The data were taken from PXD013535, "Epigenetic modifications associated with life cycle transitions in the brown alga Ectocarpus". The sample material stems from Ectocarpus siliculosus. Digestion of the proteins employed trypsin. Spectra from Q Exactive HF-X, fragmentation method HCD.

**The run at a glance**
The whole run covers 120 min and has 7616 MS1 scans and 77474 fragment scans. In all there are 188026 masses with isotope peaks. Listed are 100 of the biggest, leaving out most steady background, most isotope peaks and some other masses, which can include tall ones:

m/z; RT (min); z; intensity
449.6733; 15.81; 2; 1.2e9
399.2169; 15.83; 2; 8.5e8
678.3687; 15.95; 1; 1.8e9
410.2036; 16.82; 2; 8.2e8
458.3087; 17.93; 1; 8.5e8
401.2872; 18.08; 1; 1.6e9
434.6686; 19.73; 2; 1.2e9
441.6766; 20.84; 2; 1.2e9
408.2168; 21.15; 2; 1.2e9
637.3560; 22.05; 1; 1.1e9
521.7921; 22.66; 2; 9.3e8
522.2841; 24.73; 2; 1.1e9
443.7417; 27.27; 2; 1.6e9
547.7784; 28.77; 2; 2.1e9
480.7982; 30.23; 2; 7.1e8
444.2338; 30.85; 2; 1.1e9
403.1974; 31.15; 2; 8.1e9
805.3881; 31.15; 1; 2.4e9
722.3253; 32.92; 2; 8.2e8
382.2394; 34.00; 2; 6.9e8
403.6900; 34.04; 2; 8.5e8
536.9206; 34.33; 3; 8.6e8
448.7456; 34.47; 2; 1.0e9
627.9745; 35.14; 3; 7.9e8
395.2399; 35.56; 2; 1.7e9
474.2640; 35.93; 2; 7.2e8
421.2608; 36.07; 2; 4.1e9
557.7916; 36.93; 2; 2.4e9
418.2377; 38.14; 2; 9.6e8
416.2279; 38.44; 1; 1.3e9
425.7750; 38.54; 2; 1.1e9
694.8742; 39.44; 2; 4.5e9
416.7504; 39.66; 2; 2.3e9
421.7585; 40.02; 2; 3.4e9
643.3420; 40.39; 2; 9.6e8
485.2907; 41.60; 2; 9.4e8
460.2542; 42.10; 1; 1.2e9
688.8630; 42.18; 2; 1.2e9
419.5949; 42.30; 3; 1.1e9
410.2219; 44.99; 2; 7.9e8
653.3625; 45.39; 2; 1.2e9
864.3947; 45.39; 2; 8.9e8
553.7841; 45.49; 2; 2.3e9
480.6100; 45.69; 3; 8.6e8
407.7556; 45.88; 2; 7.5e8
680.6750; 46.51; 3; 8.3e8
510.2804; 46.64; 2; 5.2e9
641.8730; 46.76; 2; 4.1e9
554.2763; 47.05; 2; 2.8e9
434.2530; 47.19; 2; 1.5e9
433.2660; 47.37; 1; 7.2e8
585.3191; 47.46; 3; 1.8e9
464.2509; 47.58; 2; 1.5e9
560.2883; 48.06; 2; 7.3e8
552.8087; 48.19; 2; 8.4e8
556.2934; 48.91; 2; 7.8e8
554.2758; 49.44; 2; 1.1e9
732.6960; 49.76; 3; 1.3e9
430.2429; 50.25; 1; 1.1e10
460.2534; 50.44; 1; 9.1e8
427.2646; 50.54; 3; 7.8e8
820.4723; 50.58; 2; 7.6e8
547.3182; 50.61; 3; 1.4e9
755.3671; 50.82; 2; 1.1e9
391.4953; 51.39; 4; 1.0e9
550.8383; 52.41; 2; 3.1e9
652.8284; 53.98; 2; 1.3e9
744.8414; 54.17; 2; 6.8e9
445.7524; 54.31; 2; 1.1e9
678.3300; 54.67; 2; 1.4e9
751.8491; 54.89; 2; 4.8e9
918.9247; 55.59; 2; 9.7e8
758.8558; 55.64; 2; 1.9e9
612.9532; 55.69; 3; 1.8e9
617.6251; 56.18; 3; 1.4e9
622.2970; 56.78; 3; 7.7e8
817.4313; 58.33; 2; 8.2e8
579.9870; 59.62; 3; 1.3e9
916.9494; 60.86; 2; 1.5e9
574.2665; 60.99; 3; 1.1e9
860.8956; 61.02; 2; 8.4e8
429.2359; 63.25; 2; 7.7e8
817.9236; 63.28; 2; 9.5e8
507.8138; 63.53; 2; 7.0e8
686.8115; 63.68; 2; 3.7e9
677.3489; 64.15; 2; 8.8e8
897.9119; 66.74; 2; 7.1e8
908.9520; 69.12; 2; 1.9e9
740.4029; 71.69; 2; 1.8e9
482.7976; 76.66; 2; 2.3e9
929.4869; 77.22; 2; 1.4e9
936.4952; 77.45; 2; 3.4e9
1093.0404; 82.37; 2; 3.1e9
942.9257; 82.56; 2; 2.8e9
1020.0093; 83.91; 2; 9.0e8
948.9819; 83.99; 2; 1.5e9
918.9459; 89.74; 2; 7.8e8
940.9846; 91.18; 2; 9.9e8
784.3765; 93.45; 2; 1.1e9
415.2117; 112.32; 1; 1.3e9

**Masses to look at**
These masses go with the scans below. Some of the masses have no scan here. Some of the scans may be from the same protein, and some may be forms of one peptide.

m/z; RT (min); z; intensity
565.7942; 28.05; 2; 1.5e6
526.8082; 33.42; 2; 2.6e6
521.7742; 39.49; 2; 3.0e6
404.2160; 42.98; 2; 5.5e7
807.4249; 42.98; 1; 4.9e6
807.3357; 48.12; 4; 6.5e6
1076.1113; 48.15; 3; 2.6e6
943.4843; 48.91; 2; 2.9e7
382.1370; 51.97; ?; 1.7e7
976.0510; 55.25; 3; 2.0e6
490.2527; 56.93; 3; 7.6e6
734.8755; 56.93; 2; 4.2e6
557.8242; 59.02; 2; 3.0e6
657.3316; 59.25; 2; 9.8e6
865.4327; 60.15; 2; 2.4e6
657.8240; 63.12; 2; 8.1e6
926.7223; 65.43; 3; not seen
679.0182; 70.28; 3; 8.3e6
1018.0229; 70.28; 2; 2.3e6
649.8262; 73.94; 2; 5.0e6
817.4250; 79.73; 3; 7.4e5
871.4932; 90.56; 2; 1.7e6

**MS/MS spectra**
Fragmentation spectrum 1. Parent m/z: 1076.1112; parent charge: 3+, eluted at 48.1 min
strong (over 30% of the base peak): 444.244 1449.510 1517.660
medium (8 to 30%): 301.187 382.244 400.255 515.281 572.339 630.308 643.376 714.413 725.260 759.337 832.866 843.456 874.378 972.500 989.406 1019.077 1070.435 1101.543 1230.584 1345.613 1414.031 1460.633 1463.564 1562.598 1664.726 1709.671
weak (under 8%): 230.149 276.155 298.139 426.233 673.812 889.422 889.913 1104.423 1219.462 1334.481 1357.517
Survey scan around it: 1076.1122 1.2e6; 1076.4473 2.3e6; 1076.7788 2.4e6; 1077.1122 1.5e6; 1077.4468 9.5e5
Identified fragments: y2 +EK = 276.155 | y4 +PA = 444.244 | y5 +K = 572.339 | y6 +A = 643.376 | y7 +A = 714.413 | y8 +E = 843.456 | y9 +E = 972.500 | y10 +E = 1101.543 | y11 +E = 1230.584 | y12 +D = 1345.613 | y13 +D = 1460.633 | y14 +G = 1517.660 | y15 +F = 1664.726 | y15++ = 832.866 | y25++ = 1414.031 | y26++ +V = 1463.564 | b3 +ATK = 301.187 | b4 +V = 400.255 | b5 +D = 515.281 | b6 +D = 630.308 | b8 +ED = 874.378 | b9 +D = 989.406 | b10 +D = 1104.423 | b11 +D = 1219.462 | b12 +D = 1334.481 | b13 +D = 1449.510 | b13++ = 725.260 | b14 +L = 1562.598 | b15 +F = 1709.671 | y4-H2O = 426.233 | b4-H2O = 382.244 | precursor-NH3+++ = 1070.435 | int(TK) = 230.149 | int(PAE) = 298.139
Top candidate: ATKVDDEDDDDDDLFGDDEEEEAAKPAEK [very high]

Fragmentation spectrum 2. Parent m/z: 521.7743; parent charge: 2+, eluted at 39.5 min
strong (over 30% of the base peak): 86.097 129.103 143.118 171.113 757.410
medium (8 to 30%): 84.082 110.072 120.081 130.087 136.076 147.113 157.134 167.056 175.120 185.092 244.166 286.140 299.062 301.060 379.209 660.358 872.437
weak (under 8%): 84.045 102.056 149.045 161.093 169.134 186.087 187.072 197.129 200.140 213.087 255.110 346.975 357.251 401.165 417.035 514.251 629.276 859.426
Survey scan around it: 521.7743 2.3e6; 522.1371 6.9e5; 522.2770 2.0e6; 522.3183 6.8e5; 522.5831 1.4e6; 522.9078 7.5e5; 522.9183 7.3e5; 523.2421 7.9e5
Identified fragments: y1 +K = 147.113 | y2 +P = 244.166 | y3 +L = 357.251 | y6 +STD = 660.358 | y7 +P = 757.410 | y7++ = 379.209 | y8 +D = 872.437 | b2 +AV = 171.113 | b3 +D = 286.140 | y1-H2O = 129.103 | y1-NH3 = 130.087 | a2 = 143.118 | int(PS) = 185.092 | int(DP) = 213.087 | int(DPST) = 401.165 | int(PSTDL) = 514.251 | immonium K-NH3 = 84.082 | immonium L/I = 86.097
Top candidate: AVDPSTDLPK [very high]

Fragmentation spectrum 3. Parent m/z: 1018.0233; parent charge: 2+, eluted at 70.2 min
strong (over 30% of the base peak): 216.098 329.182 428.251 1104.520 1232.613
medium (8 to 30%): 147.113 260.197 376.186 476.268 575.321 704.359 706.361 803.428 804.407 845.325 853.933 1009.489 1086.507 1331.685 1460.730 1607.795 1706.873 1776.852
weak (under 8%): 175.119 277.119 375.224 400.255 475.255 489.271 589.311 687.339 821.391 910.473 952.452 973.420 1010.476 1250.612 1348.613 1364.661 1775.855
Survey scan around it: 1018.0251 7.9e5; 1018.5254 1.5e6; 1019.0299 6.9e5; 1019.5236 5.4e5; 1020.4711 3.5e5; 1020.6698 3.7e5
Identified fragments: y1 +K = 147.113 | y2 +L = 260.197 | y3 +D = 375.224 | y4 +T = 476.268 | y6 +TE = 706.361 | y7 +D = 821.391 | y9 +PW = 1104.520 | y10 +K = 1232.613 | y11 +V = 1331.685 | y12 +E = 1460.730 | y13 +F = 1607.795 | y13++ = 804.407 | y14 +V = 1706.873 | y14++ = 853.933 | y15++ +I = 910.473 | b2 +SQ = 216.098 | b3 +I = 329.182 | b4 +V = 428.251 | b5 +F = 575.321 | b6 +E = 704.359 | b7 +V = 803.428 | b15 = 1775.855 | y9-H2O = 1086.507 | b6-NH3 = 687.339 | a4 = 400.255 | int(FE) = 277.119 | int(VFE) = 376.186 | int(VFEV) = 475.255 | int(IVFE) = 489.271 | b15 M+1 = 1776.852
Top candidate: SQIVFEVKPWDTETDLK [very high]

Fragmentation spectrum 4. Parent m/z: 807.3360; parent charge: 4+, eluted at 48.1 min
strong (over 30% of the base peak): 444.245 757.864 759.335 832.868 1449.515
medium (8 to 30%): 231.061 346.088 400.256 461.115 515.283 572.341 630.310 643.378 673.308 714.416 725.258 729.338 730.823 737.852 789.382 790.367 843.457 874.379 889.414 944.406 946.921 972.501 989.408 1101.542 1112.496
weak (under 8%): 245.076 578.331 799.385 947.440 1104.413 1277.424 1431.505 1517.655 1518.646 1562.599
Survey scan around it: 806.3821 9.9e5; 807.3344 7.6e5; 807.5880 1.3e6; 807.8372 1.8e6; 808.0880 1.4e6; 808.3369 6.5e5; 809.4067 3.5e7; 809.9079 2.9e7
The same neutral mass as scan 1, in a different charge state and at about the same time. Recurring here: scan 1's y5, y6, y7, y8, y9, y10, y14 and y15++.
Identified fragments: y4 = 444.245 | y5 +K = 572.341 | y6 +A = 643.378 | y7 +A = 714.416 | y8 +E = 843.457 | y9 +E = 972.501 | y10 +E = 1101.542 | y12++ +DE = 673.308 | y13++ +D = 730.823 | y14 +G = 1517.655 | y14++ = 759.335 | y15++ +F = 832.868 | y16++ +L = 889.414 | y17++ +D = 946.921 | b4 = 400.256 | b5 +D = 515.283 | b6 +D = 630.310 | b8 +ED = 874.379 | b9 +D = 989.408 | b13 = 1449.515 | b13++ = 725.258 | b14 +L = 1562.599 | b13-H2O = 1431.505 | int(DD) = 231.061 | int(DE) = 245.076 | int(DDD) = 346.088 | int(DDDD) = 461.115 | y14 M+1 = 1518.646
Top candidate: ATKVDDEDDDDDDLFGDDEEEEAAKPAEK [very high]

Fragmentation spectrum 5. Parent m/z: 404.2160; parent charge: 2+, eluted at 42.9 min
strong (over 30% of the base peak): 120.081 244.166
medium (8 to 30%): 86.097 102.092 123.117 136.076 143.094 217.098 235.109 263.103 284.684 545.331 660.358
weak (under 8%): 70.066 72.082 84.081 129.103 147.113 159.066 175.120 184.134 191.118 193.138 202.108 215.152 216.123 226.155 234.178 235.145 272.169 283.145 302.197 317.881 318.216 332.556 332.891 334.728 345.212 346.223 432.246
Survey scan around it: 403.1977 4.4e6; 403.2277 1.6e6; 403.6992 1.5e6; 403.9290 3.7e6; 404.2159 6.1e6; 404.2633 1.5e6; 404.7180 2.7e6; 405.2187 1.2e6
Identified fragments: y1 +K = 147.113 | y2 +P = 244.166 | y3 +T = 345.212 | y4 +S = 432.246 | y5 +L = 545.331 | y6 +D = 660.358 | b2 +FD = 263.103 | y1-H2O = 129.103 | y2-H2O = 226.155 | a2 = 235.109 | immonium P = 70.066 | immonium K-NH3 = 84.081 | immonium L/I = 86.097 | immonium F = 120.081
Top candidate: FDLSTPK [very high]

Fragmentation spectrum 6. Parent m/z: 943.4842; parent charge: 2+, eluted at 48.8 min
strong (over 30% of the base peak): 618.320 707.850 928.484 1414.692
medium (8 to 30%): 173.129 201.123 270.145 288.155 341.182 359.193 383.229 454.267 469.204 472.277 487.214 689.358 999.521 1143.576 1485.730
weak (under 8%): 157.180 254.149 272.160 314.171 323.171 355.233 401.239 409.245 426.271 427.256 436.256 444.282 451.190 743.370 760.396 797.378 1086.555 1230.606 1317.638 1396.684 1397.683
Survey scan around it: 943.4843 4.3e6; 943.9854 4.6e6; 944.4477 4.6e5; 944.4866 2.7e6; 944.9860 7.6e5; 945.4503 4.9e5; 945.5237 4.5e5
Identified fragments: y6 = 618.320 | y7 +A = 689.358 | y8 +A = 760.396 | y10 +PA = 928.484 | y11 +A = 999.521 | y12 +S = 1086.555 | y13 +G = 1143.576 | y14 +S = 1230.606 | y15 +S = 1317.638 | y16 +P = 1414.692 | y16++ = 707.850 | y17 +A = 1485.730 | y17++ = 743.370 | b2 +SL = 201.123 | b3 +S = 288.155 | b4 +L = 401.239 | b5 +A = 472.277 | y16-H2O = 1396.684 | b3-H2O = 270.145 | b4-H2O = 383.229 | b5-H2O = 454.267 | a2 = 173.129 | a5 = 444.282 | int(SLA-H2O) = 254.149 | int(SLA) = 272.160 | int(PSSGSA) = 487.214 | y16-H2O M+1 = 1397.683
Top candidate: SLSLAPSSGSAPAAAPASTSR [very high]

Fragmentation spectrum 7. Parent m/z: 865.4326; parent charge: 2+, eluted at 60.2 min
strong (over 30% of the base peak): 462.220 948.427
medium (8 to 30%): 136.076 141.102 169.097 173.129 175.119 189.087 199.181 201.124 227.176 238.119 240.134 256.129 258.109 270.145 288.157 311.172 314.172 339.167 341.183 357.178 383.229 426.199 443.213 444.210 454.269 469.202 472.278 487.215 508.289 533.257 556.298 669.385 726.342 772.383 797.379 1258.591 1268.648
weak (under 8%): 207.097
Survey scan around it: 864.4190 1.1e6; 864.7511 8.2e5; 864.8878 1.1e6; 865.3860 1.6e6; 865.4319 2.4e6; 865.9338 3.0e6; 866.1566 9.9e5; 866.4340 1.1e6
Compared with scan 6, the neutral mass is about 156.10 Da lighter. Recurring here: scan 6's b2, b3 and b5. Moved by the same mass: scan 6's y6 to 462.220 (y5 here), y7 to 533.257 (y6 here), y10 to 772.383 (y9 here), y16 to 1258.591 (y15 here).
Identified fragments: y2 +TS = 207.097 | y5 +PAS = 462.220 | y6 +A = 533.257 | y9 +PAA = 772.383 | y15 = 1258.591 | b2 +SL = 201.124 | b3 +S = 288.157 | b5 +LA = 472.278 | b15 = 1268.648 | y2-H2O = 189.087 | y5-H2O = 444.210 | b3-H2O = 270.145 | b4-H2O = 383.229 | b5-H2O = 454.269 | a2 = 173.129 | int(AP-CO) = 141.102 | int(AP) = 169.097 | int(APS-H2O) = 238.119 | int(APA) = 240.134 | int(APS) = 256.129 | int(APAA) = 311.172 | int(PAST) = 357.178 | int(PSSGSA) = 487.215
Top candidate: SLSLAPSSGSAPAAAPASTS [high]

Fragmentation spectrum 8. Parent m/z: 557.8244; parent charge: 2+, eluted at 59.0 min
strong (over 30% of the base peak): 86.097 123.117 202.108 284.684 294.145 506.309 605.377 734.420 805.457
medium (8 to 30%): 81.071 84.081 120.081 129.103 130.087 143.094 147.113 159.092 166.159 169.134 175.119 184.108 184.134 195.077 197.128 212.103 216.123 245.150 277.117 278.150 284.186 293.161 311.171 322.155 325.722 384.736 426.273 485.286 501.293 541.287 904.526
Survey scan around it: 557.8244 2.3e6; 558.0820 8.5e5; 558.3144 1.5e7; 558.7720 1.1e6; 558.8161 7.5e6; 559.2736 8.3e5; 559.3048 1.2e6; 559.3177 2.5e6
Identified fragments: y1 +K = 147.113 | y1-H2O = 129.103 | y1-NH3 = 130.087 | a2 = 322.155 | immonium K-NH3 = 84.081 | immonium L/I = 86.097 | immonium W = 159.092
Top candidate: WYIHIAAIK [low]
Apparently also in the isolation window: NPVAEVFIAR [z=2] - y1 = 175.119 | b2 = 212.103 | b3 = 311.171 | y4 = 506.309 | y5 = 605.377 | y6 = 734.420 | y7 = 805.457 | y8 = 904.526

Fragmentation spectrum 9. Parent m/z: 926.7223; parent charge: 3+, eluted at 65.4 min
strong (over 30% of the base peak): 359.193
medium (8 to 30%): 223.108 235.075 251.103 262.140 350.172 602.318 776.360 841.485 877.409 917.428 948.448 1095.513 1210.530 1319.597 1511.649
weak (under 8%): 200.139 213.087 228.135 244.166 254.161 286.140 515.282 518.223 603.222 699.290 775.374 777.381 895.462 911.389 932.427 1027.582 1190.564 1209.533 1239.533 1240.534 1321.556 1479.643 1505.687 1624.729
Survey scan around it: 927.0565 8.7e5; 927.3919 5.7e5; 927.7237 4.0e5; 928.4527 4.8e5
Identified fragments: y2 +DK = 262.140 | y3 +P = 359.193 | y5 +GV = 515.282 | y6 +S = 602.318 | y7 +C(+71.04) = 776.360 | y8 +T = 877.409 | y9 +A = 948.448 | y10 +F = 1095.513 | b2 +SY = 251.103 | b3 +V = 350.172 | y14-CH4SO = 1479.643 | b5-H2O = 518.223 | a2 = 223.108 | int(PD) = 213.087 | int(VEG) = 286.140
Top candidate: SYVEGYSYSQADADM(+15.99)FATC(+71.04)SGVPDK [low]

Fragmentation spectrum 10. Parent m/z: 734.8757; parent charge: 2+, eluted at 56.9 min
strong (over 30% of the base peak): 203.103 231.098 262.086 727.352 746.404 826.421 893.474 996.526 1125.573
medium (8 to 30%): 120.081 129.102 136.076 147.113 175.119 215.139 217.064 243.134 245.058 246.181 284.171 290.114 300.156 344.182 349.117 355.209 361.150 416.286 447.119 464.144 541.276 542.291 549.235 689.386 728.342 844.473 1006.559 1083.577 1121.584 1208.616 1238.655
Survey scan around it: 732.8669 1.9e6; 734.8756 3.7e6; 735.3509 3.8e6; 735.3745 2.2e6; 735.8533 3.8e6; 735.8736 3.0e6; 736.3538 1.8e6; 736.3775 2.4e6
Identified fragments: y1 +K = 147.113 | y2 +H = 284.171 | y3 +A = 355.209 | y5 +GE = 541.276 | y6 +W = 727.352 | y7 +V = 826.421 | y9 +GL = 996.526 | y10 +E = 1125.573 | y11 +I = 1238.655 | b2 +TE = 231.098 | b3 +I = 344.182 | y1-H2O = 129.102 | a2 = 203.103 | int(EI-CO) = 215.139 | int(EI) = 243.134 | int(IEG) = 300.156
Top candidate: TEIEGLVWGEAHK [very high]
Apparently also in the isolation window: M(+15.99)NSDLFGGTDAVVK [z=2] - y2 = 246.181 | b2 = 262.086 | b3 = 349.117 | y4 = 416.286 | b4 = 464.144 | y7 = 689.386 | y8 = 746.404 | y9 = 893.474 | y10 = 1006.559 | y11 = 1121.584 | y12 = 1208.616

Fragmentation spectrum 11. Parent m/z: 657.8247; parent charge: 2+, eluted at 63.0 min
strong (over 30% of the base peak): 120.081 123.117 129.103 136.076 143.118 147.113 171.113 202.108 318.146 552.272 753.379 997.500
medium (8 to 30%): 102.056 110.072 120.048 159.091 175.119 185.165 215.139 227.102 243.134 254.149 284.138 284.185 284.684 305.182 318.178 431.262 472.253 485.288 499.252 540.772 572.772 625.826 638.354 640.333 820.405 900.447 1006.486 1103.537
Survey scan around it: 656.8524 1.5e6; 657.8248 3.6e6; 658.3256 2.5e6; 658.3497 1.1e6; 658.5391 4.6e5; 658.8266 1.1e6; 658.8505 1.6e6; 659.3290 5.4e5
Identified fragments: y1 +K = 147.113 | y3 +SA = 305.182 | y6 +GYI = 638.354 | y7 +N(+0.98) = 753.379 | y8 +F = 900.447 | y9 +P = 997.500 | y9++ = 499.252 | y10++ +M(+15.99) = 572.772 | b2 +GL = 171.113 | b3 +M(+15.99) = 318.146 | y1-H2O = 129.103 | y10-CH4SO++ = 540.772 | b3-CH4SO = 254.149 | a2 = 143.118 | precursor-CH4SO++ = 625.826 | immonium F = 120.081 | immonium Y = 136.076
Top candidate: GLM(+15.99)PFN(+0.98)GYISAK [very high]

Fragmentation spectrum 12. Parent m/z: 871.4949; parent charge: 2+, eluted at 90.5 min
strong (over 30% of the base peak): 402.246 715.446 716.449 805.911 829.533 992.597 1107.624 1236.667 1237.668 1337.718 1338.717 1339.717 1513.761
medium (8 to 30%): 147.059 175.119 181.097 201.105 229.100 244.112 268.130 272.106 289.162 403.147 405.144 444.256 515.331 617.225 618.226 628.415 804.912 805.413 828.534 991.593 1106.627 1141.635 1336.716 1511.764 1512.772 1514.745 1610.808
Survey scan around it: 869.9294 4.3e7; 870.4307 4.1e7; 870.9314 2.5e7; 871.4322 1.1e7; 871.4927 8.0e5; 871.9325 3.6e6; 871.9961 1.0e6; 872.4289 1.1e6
Identified fragments: y1 +R = 175.119 | y4 +PTA = 444.256 | y10 = 1141.635 | y11-NH3 = 1237.668
Top candidate: SISSLLQQLQSLPTAR [low]
Apparently also in the isolation window: M(+15.99)PC(+57.02)TEDYLSLILNR [z=2] - y2 = 289.162 | y3 = 402.246 | y4 = 515.331 | y5 = 628.415 | y6 = 715.446 | y7 = 828.534 | y8 = 991.593 | y9 = 1106.627 | y11 = 1336.716

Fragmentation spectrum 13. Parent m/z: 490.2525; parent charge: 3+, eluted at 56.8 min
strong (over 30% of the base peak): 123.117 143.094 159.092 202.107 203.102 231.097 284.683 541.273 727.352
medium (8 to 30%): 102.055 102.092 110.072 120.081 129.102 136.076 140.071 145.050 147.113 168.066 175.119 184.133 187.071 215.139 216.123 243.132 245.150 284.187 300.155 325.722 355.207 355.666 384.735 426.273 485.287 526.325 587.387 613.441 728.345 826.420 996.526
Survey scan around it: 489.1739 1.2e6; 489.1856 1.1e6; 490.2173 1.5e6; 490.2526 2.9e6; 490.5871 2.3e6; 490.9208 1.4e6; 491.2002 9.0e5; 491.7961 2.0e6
The same neutral mass as scan 10, in a different charge state and at about the same time. Recurring here: that scan's b2, y1, y3, y5, y6, y7 and y9.
Identified fragments: y1 +K = 147.113 | y3 +AH = 355.207 | y5 +GE = 541.273 | y6 +W = 727.352 | y7 +V = 826.420 | y9 +GL = 996.526 | b2 +TE = 231.097 | y1-H2O = 129.102 | y6-NH3++ = 355.666 | a2 = 203.102 | int(IEG) = 300.155 | immonium E = 102.055 | immonium H = 110.072 | immonium W = 159.092
Top candidate: TEIEGLVWGEAHK [very high]

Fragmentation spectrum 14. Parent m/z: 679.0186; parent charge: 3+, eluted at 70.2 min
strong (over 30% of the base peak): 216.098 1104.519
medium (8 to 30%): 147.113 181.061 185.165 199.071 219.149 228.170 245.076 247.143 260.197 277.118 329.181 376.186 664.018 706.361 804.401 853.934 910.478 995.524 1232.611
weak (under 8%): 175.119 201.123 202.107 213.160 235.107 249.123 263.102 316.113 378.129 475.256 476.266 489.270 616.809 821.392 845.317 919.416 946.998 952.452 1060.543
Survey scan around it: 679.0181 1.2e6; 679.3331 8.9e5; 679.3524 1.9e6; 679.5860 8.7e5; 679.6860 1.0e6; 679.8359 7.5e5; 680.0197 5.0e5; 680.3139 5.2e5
The same neutral mass as scan 3, at another charge and at about the same time. The peaks in common include scan 3's y4, y6, y7, y9, y10, y13++, y14++ and y15++.
Identified fragments: y1 +K = 147.113 | y2 +L = 260.197 | y4 +TD = 476.266 | y6 +TE = 706.361 | y7 +D = 821.392 | y9 +PW = 1104.519 | y10 +K = 1232.611 | y10++ = 616.809 | y13++ +FEV = 804.401 | y14++ +V = 853.934 | y15++ +I = 910.478 | b2 +SQ = 216.098 | b3 +I = 329.181 | b2-NH3 = 199.071 | int(IV-CO) = 185.165 | int(IV) = 213.160 | int(VF-CO) = 219.149 | int(VK) = 228.170 | int(VF) = 247.143 | int(FE-CO) = 249.123 | int(FE) = 277.118 | int(VFE) = 376.186 | int(VFEV) = 475.256 | int(IVFE) = 489.270
Top candidate: SQIVFEVKPWDTETDLK [very high]

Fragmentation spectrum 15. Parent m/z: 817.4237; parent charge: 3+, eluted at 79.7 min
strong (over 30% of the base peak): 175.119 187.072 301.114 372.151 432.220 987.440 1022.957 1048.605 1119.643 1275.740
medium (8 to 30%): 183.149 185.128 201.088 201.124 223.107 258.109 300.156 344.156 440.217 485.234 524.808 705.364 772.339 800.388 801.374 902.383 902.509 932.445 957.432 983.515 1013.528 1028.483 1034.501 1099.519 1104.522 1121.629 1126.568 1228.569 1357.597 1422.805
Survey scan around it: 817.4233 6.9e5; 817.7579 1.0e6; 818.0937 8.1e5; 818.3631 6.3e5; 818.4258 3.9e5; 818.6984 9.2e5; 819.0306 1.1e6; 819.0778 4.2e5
Identified fragments: y9 = 1048.605 | y9++ = 524.808 | y10 +A = 1119.643 | y12 +GV = 1275.740 | y13 +F = 1422.805 | y19++ = 983.515 | b2 +GE = 187.072 | b3 +N = 301.114 | b4 +A = 372.151 | b5 +L = 485.234 | b10 = 957.432 | b11 +A = 1028.483 | a4 = 344.156 | int(AL) = 185.128 | int(EA) = 201.088 | int(LS) = 201.124 | int(AGE) = 258.109
Top candidate: GENALSQAGEAFGVAPSTIDFLKK [high]

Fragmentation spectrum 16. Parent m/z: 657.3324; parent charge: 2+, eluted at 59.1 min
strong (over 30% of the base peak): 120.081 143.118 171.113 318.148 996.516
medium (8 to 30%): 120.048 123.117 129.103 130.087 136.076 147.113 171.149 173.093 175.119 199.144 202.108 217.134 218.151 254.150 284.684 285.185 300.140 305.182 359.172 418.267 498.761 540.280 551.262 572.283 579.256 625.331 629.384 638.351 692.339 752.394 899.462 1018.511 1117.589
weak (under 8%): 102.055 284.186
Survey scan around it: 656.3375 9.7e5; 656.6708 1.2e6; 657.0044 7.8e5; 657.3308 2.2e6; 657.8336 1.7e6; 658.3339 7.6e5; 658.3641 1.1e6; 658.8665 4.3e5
Compared with scan 11, the neutral mass is about 0.98 Da lighter. Recurring here: scan 11's b2, b3, y1, y3 and y6. Shifted by that mass, divided by the ion's charge: scan 11's y7 to 752.394, y8 to 899.462, y9 to 996.516, y9++ to 498.761, y10++ to 572.283.
Identified fragments: y1 +K = 147.113 | y2 +A = 218.151 | y3 +S = 305.182 | y4 +I = 418.267 | y6 +GY = 638.351 | y7 +N = 752.394 | y8 +F = 899.462 | y9 +P = 996.516 | y9++ = 498.761 | y10++ +M(+15.99) = 572.283 | b2 +GL = 171.113 | b3 +M(+15.99) = 318.148 | y1-H2O = 129.103 | y1-NH3 = 130.087 | y10-CH4SO++ = 540.280 | b3-CH4SO = 254.150 | b3-H2O = 300.140 | a2 = 143.118 | precursor-CH4SO++ = 625.331 | int(PFN) = 359.172 | int(PFNGY) = 579.256 | int(PFNGYI) = 692.339 | immonium F = 120.081 | immonium Y = 136.076
Top candidate: GLM(+15.99)PFNGYISAK [very high]

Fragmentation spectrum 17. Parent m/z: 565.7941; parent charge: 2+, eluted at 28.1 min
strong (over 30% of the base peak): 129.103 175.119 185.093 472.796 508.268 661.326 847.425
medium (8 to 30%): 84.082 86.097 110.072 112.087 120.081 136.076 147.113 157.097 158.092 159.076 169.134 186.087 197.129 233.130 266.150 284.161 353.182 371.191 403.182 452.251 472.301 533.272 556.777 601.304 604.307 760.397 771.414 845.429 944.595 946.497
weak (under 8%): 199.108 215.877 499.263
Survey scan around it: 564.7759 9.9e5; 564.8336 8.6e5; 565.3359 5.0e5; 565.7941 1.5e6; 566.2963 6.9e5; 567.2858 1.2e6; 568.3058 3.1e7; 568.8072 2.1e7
Identified fragments: y1 +R = 175.119 | y5 = 533.272 | y6 +A = 604.307 | y7 +G = 661.326 | y8 +V = 760.397 | y9 +S = 847.425 | y10 +V = 946.497 | b2 +SP = 185.093 | b3 +V = 284.161 | b4 +S = 371.191 | y1-NH3 = 158.092 | b3-H2O = 266.150 | b4-H2O = 353.182 | b5-H2O = 452.251 | a2 = 157.097 | int(AS) = 159.076 | int(PV-CO) = 169.134 | int(PV) = 197.129 | immonium R-NH3 = 112.087
Top candidate: SPVSVGASSPSR [very high]

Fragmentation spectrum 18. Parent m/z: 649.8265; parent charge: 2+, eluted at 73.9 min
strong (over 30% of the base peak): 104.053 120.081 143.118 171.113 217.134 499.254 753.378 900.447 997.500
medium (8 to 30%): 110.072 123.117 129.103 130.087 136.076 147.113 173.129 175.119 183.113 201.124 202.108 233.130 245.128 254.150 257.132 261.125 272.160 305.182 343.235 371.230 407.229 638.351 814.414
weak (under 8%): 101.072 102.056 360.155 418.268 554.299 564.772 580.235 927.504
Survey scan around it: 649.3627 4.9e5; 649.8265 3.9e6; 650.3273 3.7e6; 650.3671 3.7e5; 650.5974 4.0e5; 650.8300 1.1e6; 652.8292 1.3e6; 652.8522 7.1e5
Against scan 11, the neutral mass is about 16.00 Da lighter. Shared peaks include that scan's b2, y1, y3, y6, y7, y8, y9 and y9++. Moved by the same mass, divided by the ion's charge: scan 11's y10++ to 564.772.
Identified fragments: y1 +K = 147.113 | y3 +SA = 305.182 | y4 +I = 418.268 | y6 +GY = 638.351 | y7 +N(+0.98) = 753.378 | y8 +F = 900.447 | y9 +P = 997.500 | y9++ = 499.254 | y10++ +M = 564.772 | b2 +GL = 171.113 | y1-H2O = 129.103 | y1-NH3 = 130.087 | y2-NH3 = 201.124 | a2 = 143.118 | int(PF-CO) = 217.134 | int(PF) = 245.128 | int(ISA-H2O) = 254.150 | int(ISA) = 272.160 | int(PFN(+0.98)) = 360.155 | immonium M = 104.053 | immonium F = 120.081 | immonium Y = 136.076
Top candidate: GLMPFN(+0.98)GYISAK [very high]

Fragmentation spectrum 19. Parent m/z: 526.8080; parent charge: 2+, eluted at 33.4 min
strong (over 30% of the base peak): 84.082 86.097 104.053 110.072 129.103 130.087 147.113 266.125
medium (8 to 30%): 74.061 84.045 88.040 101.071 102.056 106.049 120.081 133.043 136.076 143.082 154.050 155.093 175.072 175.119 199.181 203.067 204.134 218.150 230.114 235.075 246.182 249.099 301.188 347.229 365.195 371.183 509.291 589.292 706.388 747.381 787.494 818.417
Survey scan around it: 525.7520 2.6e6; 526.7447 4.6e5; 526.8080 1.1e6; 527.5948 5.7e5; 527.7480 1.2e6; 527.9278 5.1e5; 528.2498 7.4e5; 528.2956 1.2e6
Identified fragments: y1 +K = 147.113 | y2 +V = 246.182 | y3 +T = 347.229 | y7 = 787.494 | b2 +HQ = 266.125 | b3 +V = 365.195 | b6 +LLD = 706.388 | y1-H2O = 129.103 | y1-NH3 = 130.087 | b2-NH3 = 249.099 | immonium T = 74.061 | immonium Q-NH3 = 84.045 | immonium K-NH3 = 84.082 | immonium L/I = 86.097 | immonium D = 88.040 | immonium Q = 101.071 | immonium H = 110.072
Top candidate: HQVLLDTVK [very high]

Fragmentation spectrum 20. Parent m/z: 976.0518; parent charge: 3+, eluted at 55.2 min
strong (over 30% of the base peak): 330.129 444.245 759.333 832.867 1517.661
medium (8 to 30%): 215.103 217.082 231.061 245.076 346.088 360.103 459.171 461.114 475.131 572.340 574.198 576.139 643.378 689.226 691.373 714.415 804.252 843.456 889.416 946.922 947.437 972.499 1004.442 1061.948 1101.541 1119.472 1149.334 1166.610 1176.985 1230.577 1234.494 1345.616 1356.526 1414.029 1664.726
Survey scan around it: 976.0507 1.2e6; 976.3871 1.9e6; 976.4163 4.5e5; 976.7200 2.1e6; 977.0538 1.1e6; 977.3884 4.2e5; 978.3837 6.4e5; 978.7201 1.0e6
Relative to scan 1, the neutral mass is about 300.18 Da lighter. Shared peaks include that scan's y9, y10, y11, y12, y14, y15, y15++ and y25++. Moved by the same mass: that scan's b5 to 215.103 (b2 here), b6 to 330.129 (b3 here), b8 to 574.198 (b5 here), b9 to 689.226 (b6 here), b10 to 804.252 (b7 here).
Identified fragments: y4 = 444.245 | y5 +K = 572.340 | y6 +A = 643.378 | y7 +A = 714.415 | y8 +E = 843.456 | y9 +E = 972.499 | y10 +E = 1101.541 | y11 +E = 1230.577 | y12 +D = 1345.616 | y14 +GD = 1517.661 | y14++ = 759.333 | y15 +F = 1664.726 | y15++ = 832.867 | y16++ +L = 889.416 | y17++ +D = 946.922 | y18++ +D = 1004.442 | y19++ +D = 1061.948 | y20++ +D = 1119.472 | y21++ +D = 1176.985 | y22++ +D = 1234.494 | y24++ +DE = 1356.526 | y25++ +D = 1414.029 | b2 +VD = 215.103 | b3 +D = 330.129 | b4 +E = 459.171 | b5 +D = 574.198 | b6 +D = 689.226 | b7 +D = 804.252 | b10 +DDD = 1149.334 | int(DE-CO) = 217.082 | int(DD) = 231.061 | int(DE) = 245.076 | int(DDD) = 346.088 | int(DDE) = 360.103 | int(DDDD) = 461.114 | int(DDED) = 475.131
Top candidate: VDDEDDDDDDLFGDDEEEEAAKPAEK [very high]

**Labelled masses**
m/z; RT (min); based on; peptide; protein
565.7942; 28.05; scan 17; SPVSVGASSPSR; Splicing factor PWI domain-containing protein / RNA recognition motif (RRM)-containing protein (D7FJT5)
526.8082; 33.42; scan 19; HQVLLDTVK; Splicing factor PWI domain-containing protein / RNA recognition motif (RRM)-containing protein (D7FJT5)
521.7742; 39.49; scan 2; AVDPSTDLPK; Splicing factor PWI domain-containing protein / RNA recognition motif (RRM)-containing protein (D7FJT5)
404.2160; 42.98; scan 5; FDLSTPK; EEF1Bbeta
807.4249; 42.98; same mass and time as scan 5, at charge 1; FDLSTPK; EEF1Bbeta
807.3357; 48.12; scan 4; ATKVDDEDDDDDDLFGDDEEEEAAKPAEK; EEF1Bbeta
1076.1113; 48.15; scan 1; ATKVDDEDDDDDDLFGDDEEEEAAKPAEK; EEF1Bbeta
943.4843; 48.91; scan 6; SLSLAPSSGSAPAAAPASTSR; EEF1Bbeta
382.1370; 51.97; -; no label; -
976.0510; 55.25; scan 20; VDDEDDDDDDLFGDDEEEEAAKPAEK; EEF1Bbeta
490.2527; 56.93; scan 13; TEIEGLVWGEAHK; EEF1Bbeta
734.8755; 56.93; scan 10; TEIEGLVWGEAHK; EEF1Bbeta
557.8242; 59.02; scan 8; WYIHIAAIK (uncertain); EEF1Bbeta, if the peptide is right
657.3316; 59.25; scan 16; GLM(+15.99)PFNGYISAK; EEF1Bbeta
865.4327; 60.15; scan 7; SLSLAPSSGSAPAAAPASTS; EEF1Bbeta
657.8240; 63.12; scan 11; GLM(+15.99)PFN(+0.98)GYISAK; EEF1Bbeta
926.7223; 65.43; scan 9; SYVEGYSYSQADADM(+15.99)FATC(+71.04)SGVPDK (only a guess); EEF1Bbeta, if the peptide is right
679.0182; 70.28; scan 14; SQIVFEVKPWDTETDLK; EEF1Bbeta
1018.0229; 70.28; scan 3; SQIVFEVKPWDTETDLK; EEF1Bbeta
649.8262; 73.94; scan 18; GLMPFN(+0.98)GYISAK; EEF1Bbeta
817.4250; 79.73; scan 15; GENALSQAGEAFGVAPSTIDFLKK; Uncharacterized protein (D7FP30)
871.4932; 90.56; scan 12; SISSLLQQLQSLPTAR (uncertain); Uncharacterized protein (D7FP30), if the peptide is right

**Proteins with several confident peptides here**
- Scans 1, 3, 4, 5, 6, 7, 10, 11, 13, 14, 16, 18 and 20: 8 peptides of Eukaryotic elongation factor-1 B beta (EEF1Bbeta, D8LPS7). These scans cover residues 5-23, 69-89, 96-124, 146-162 and 171-183 of its 232 residues. Scans 8 and 9 may belong here too.
- Scans 2, 17 and 19: 3 peptides of Splicing factor PWI domain-containing protein / RNA recognition motif (RRM)-containing protein (Esi_0136_0066, D7FJT5). These scans cover residues 168-177, 234-242 and 275-286 of its 801 residues.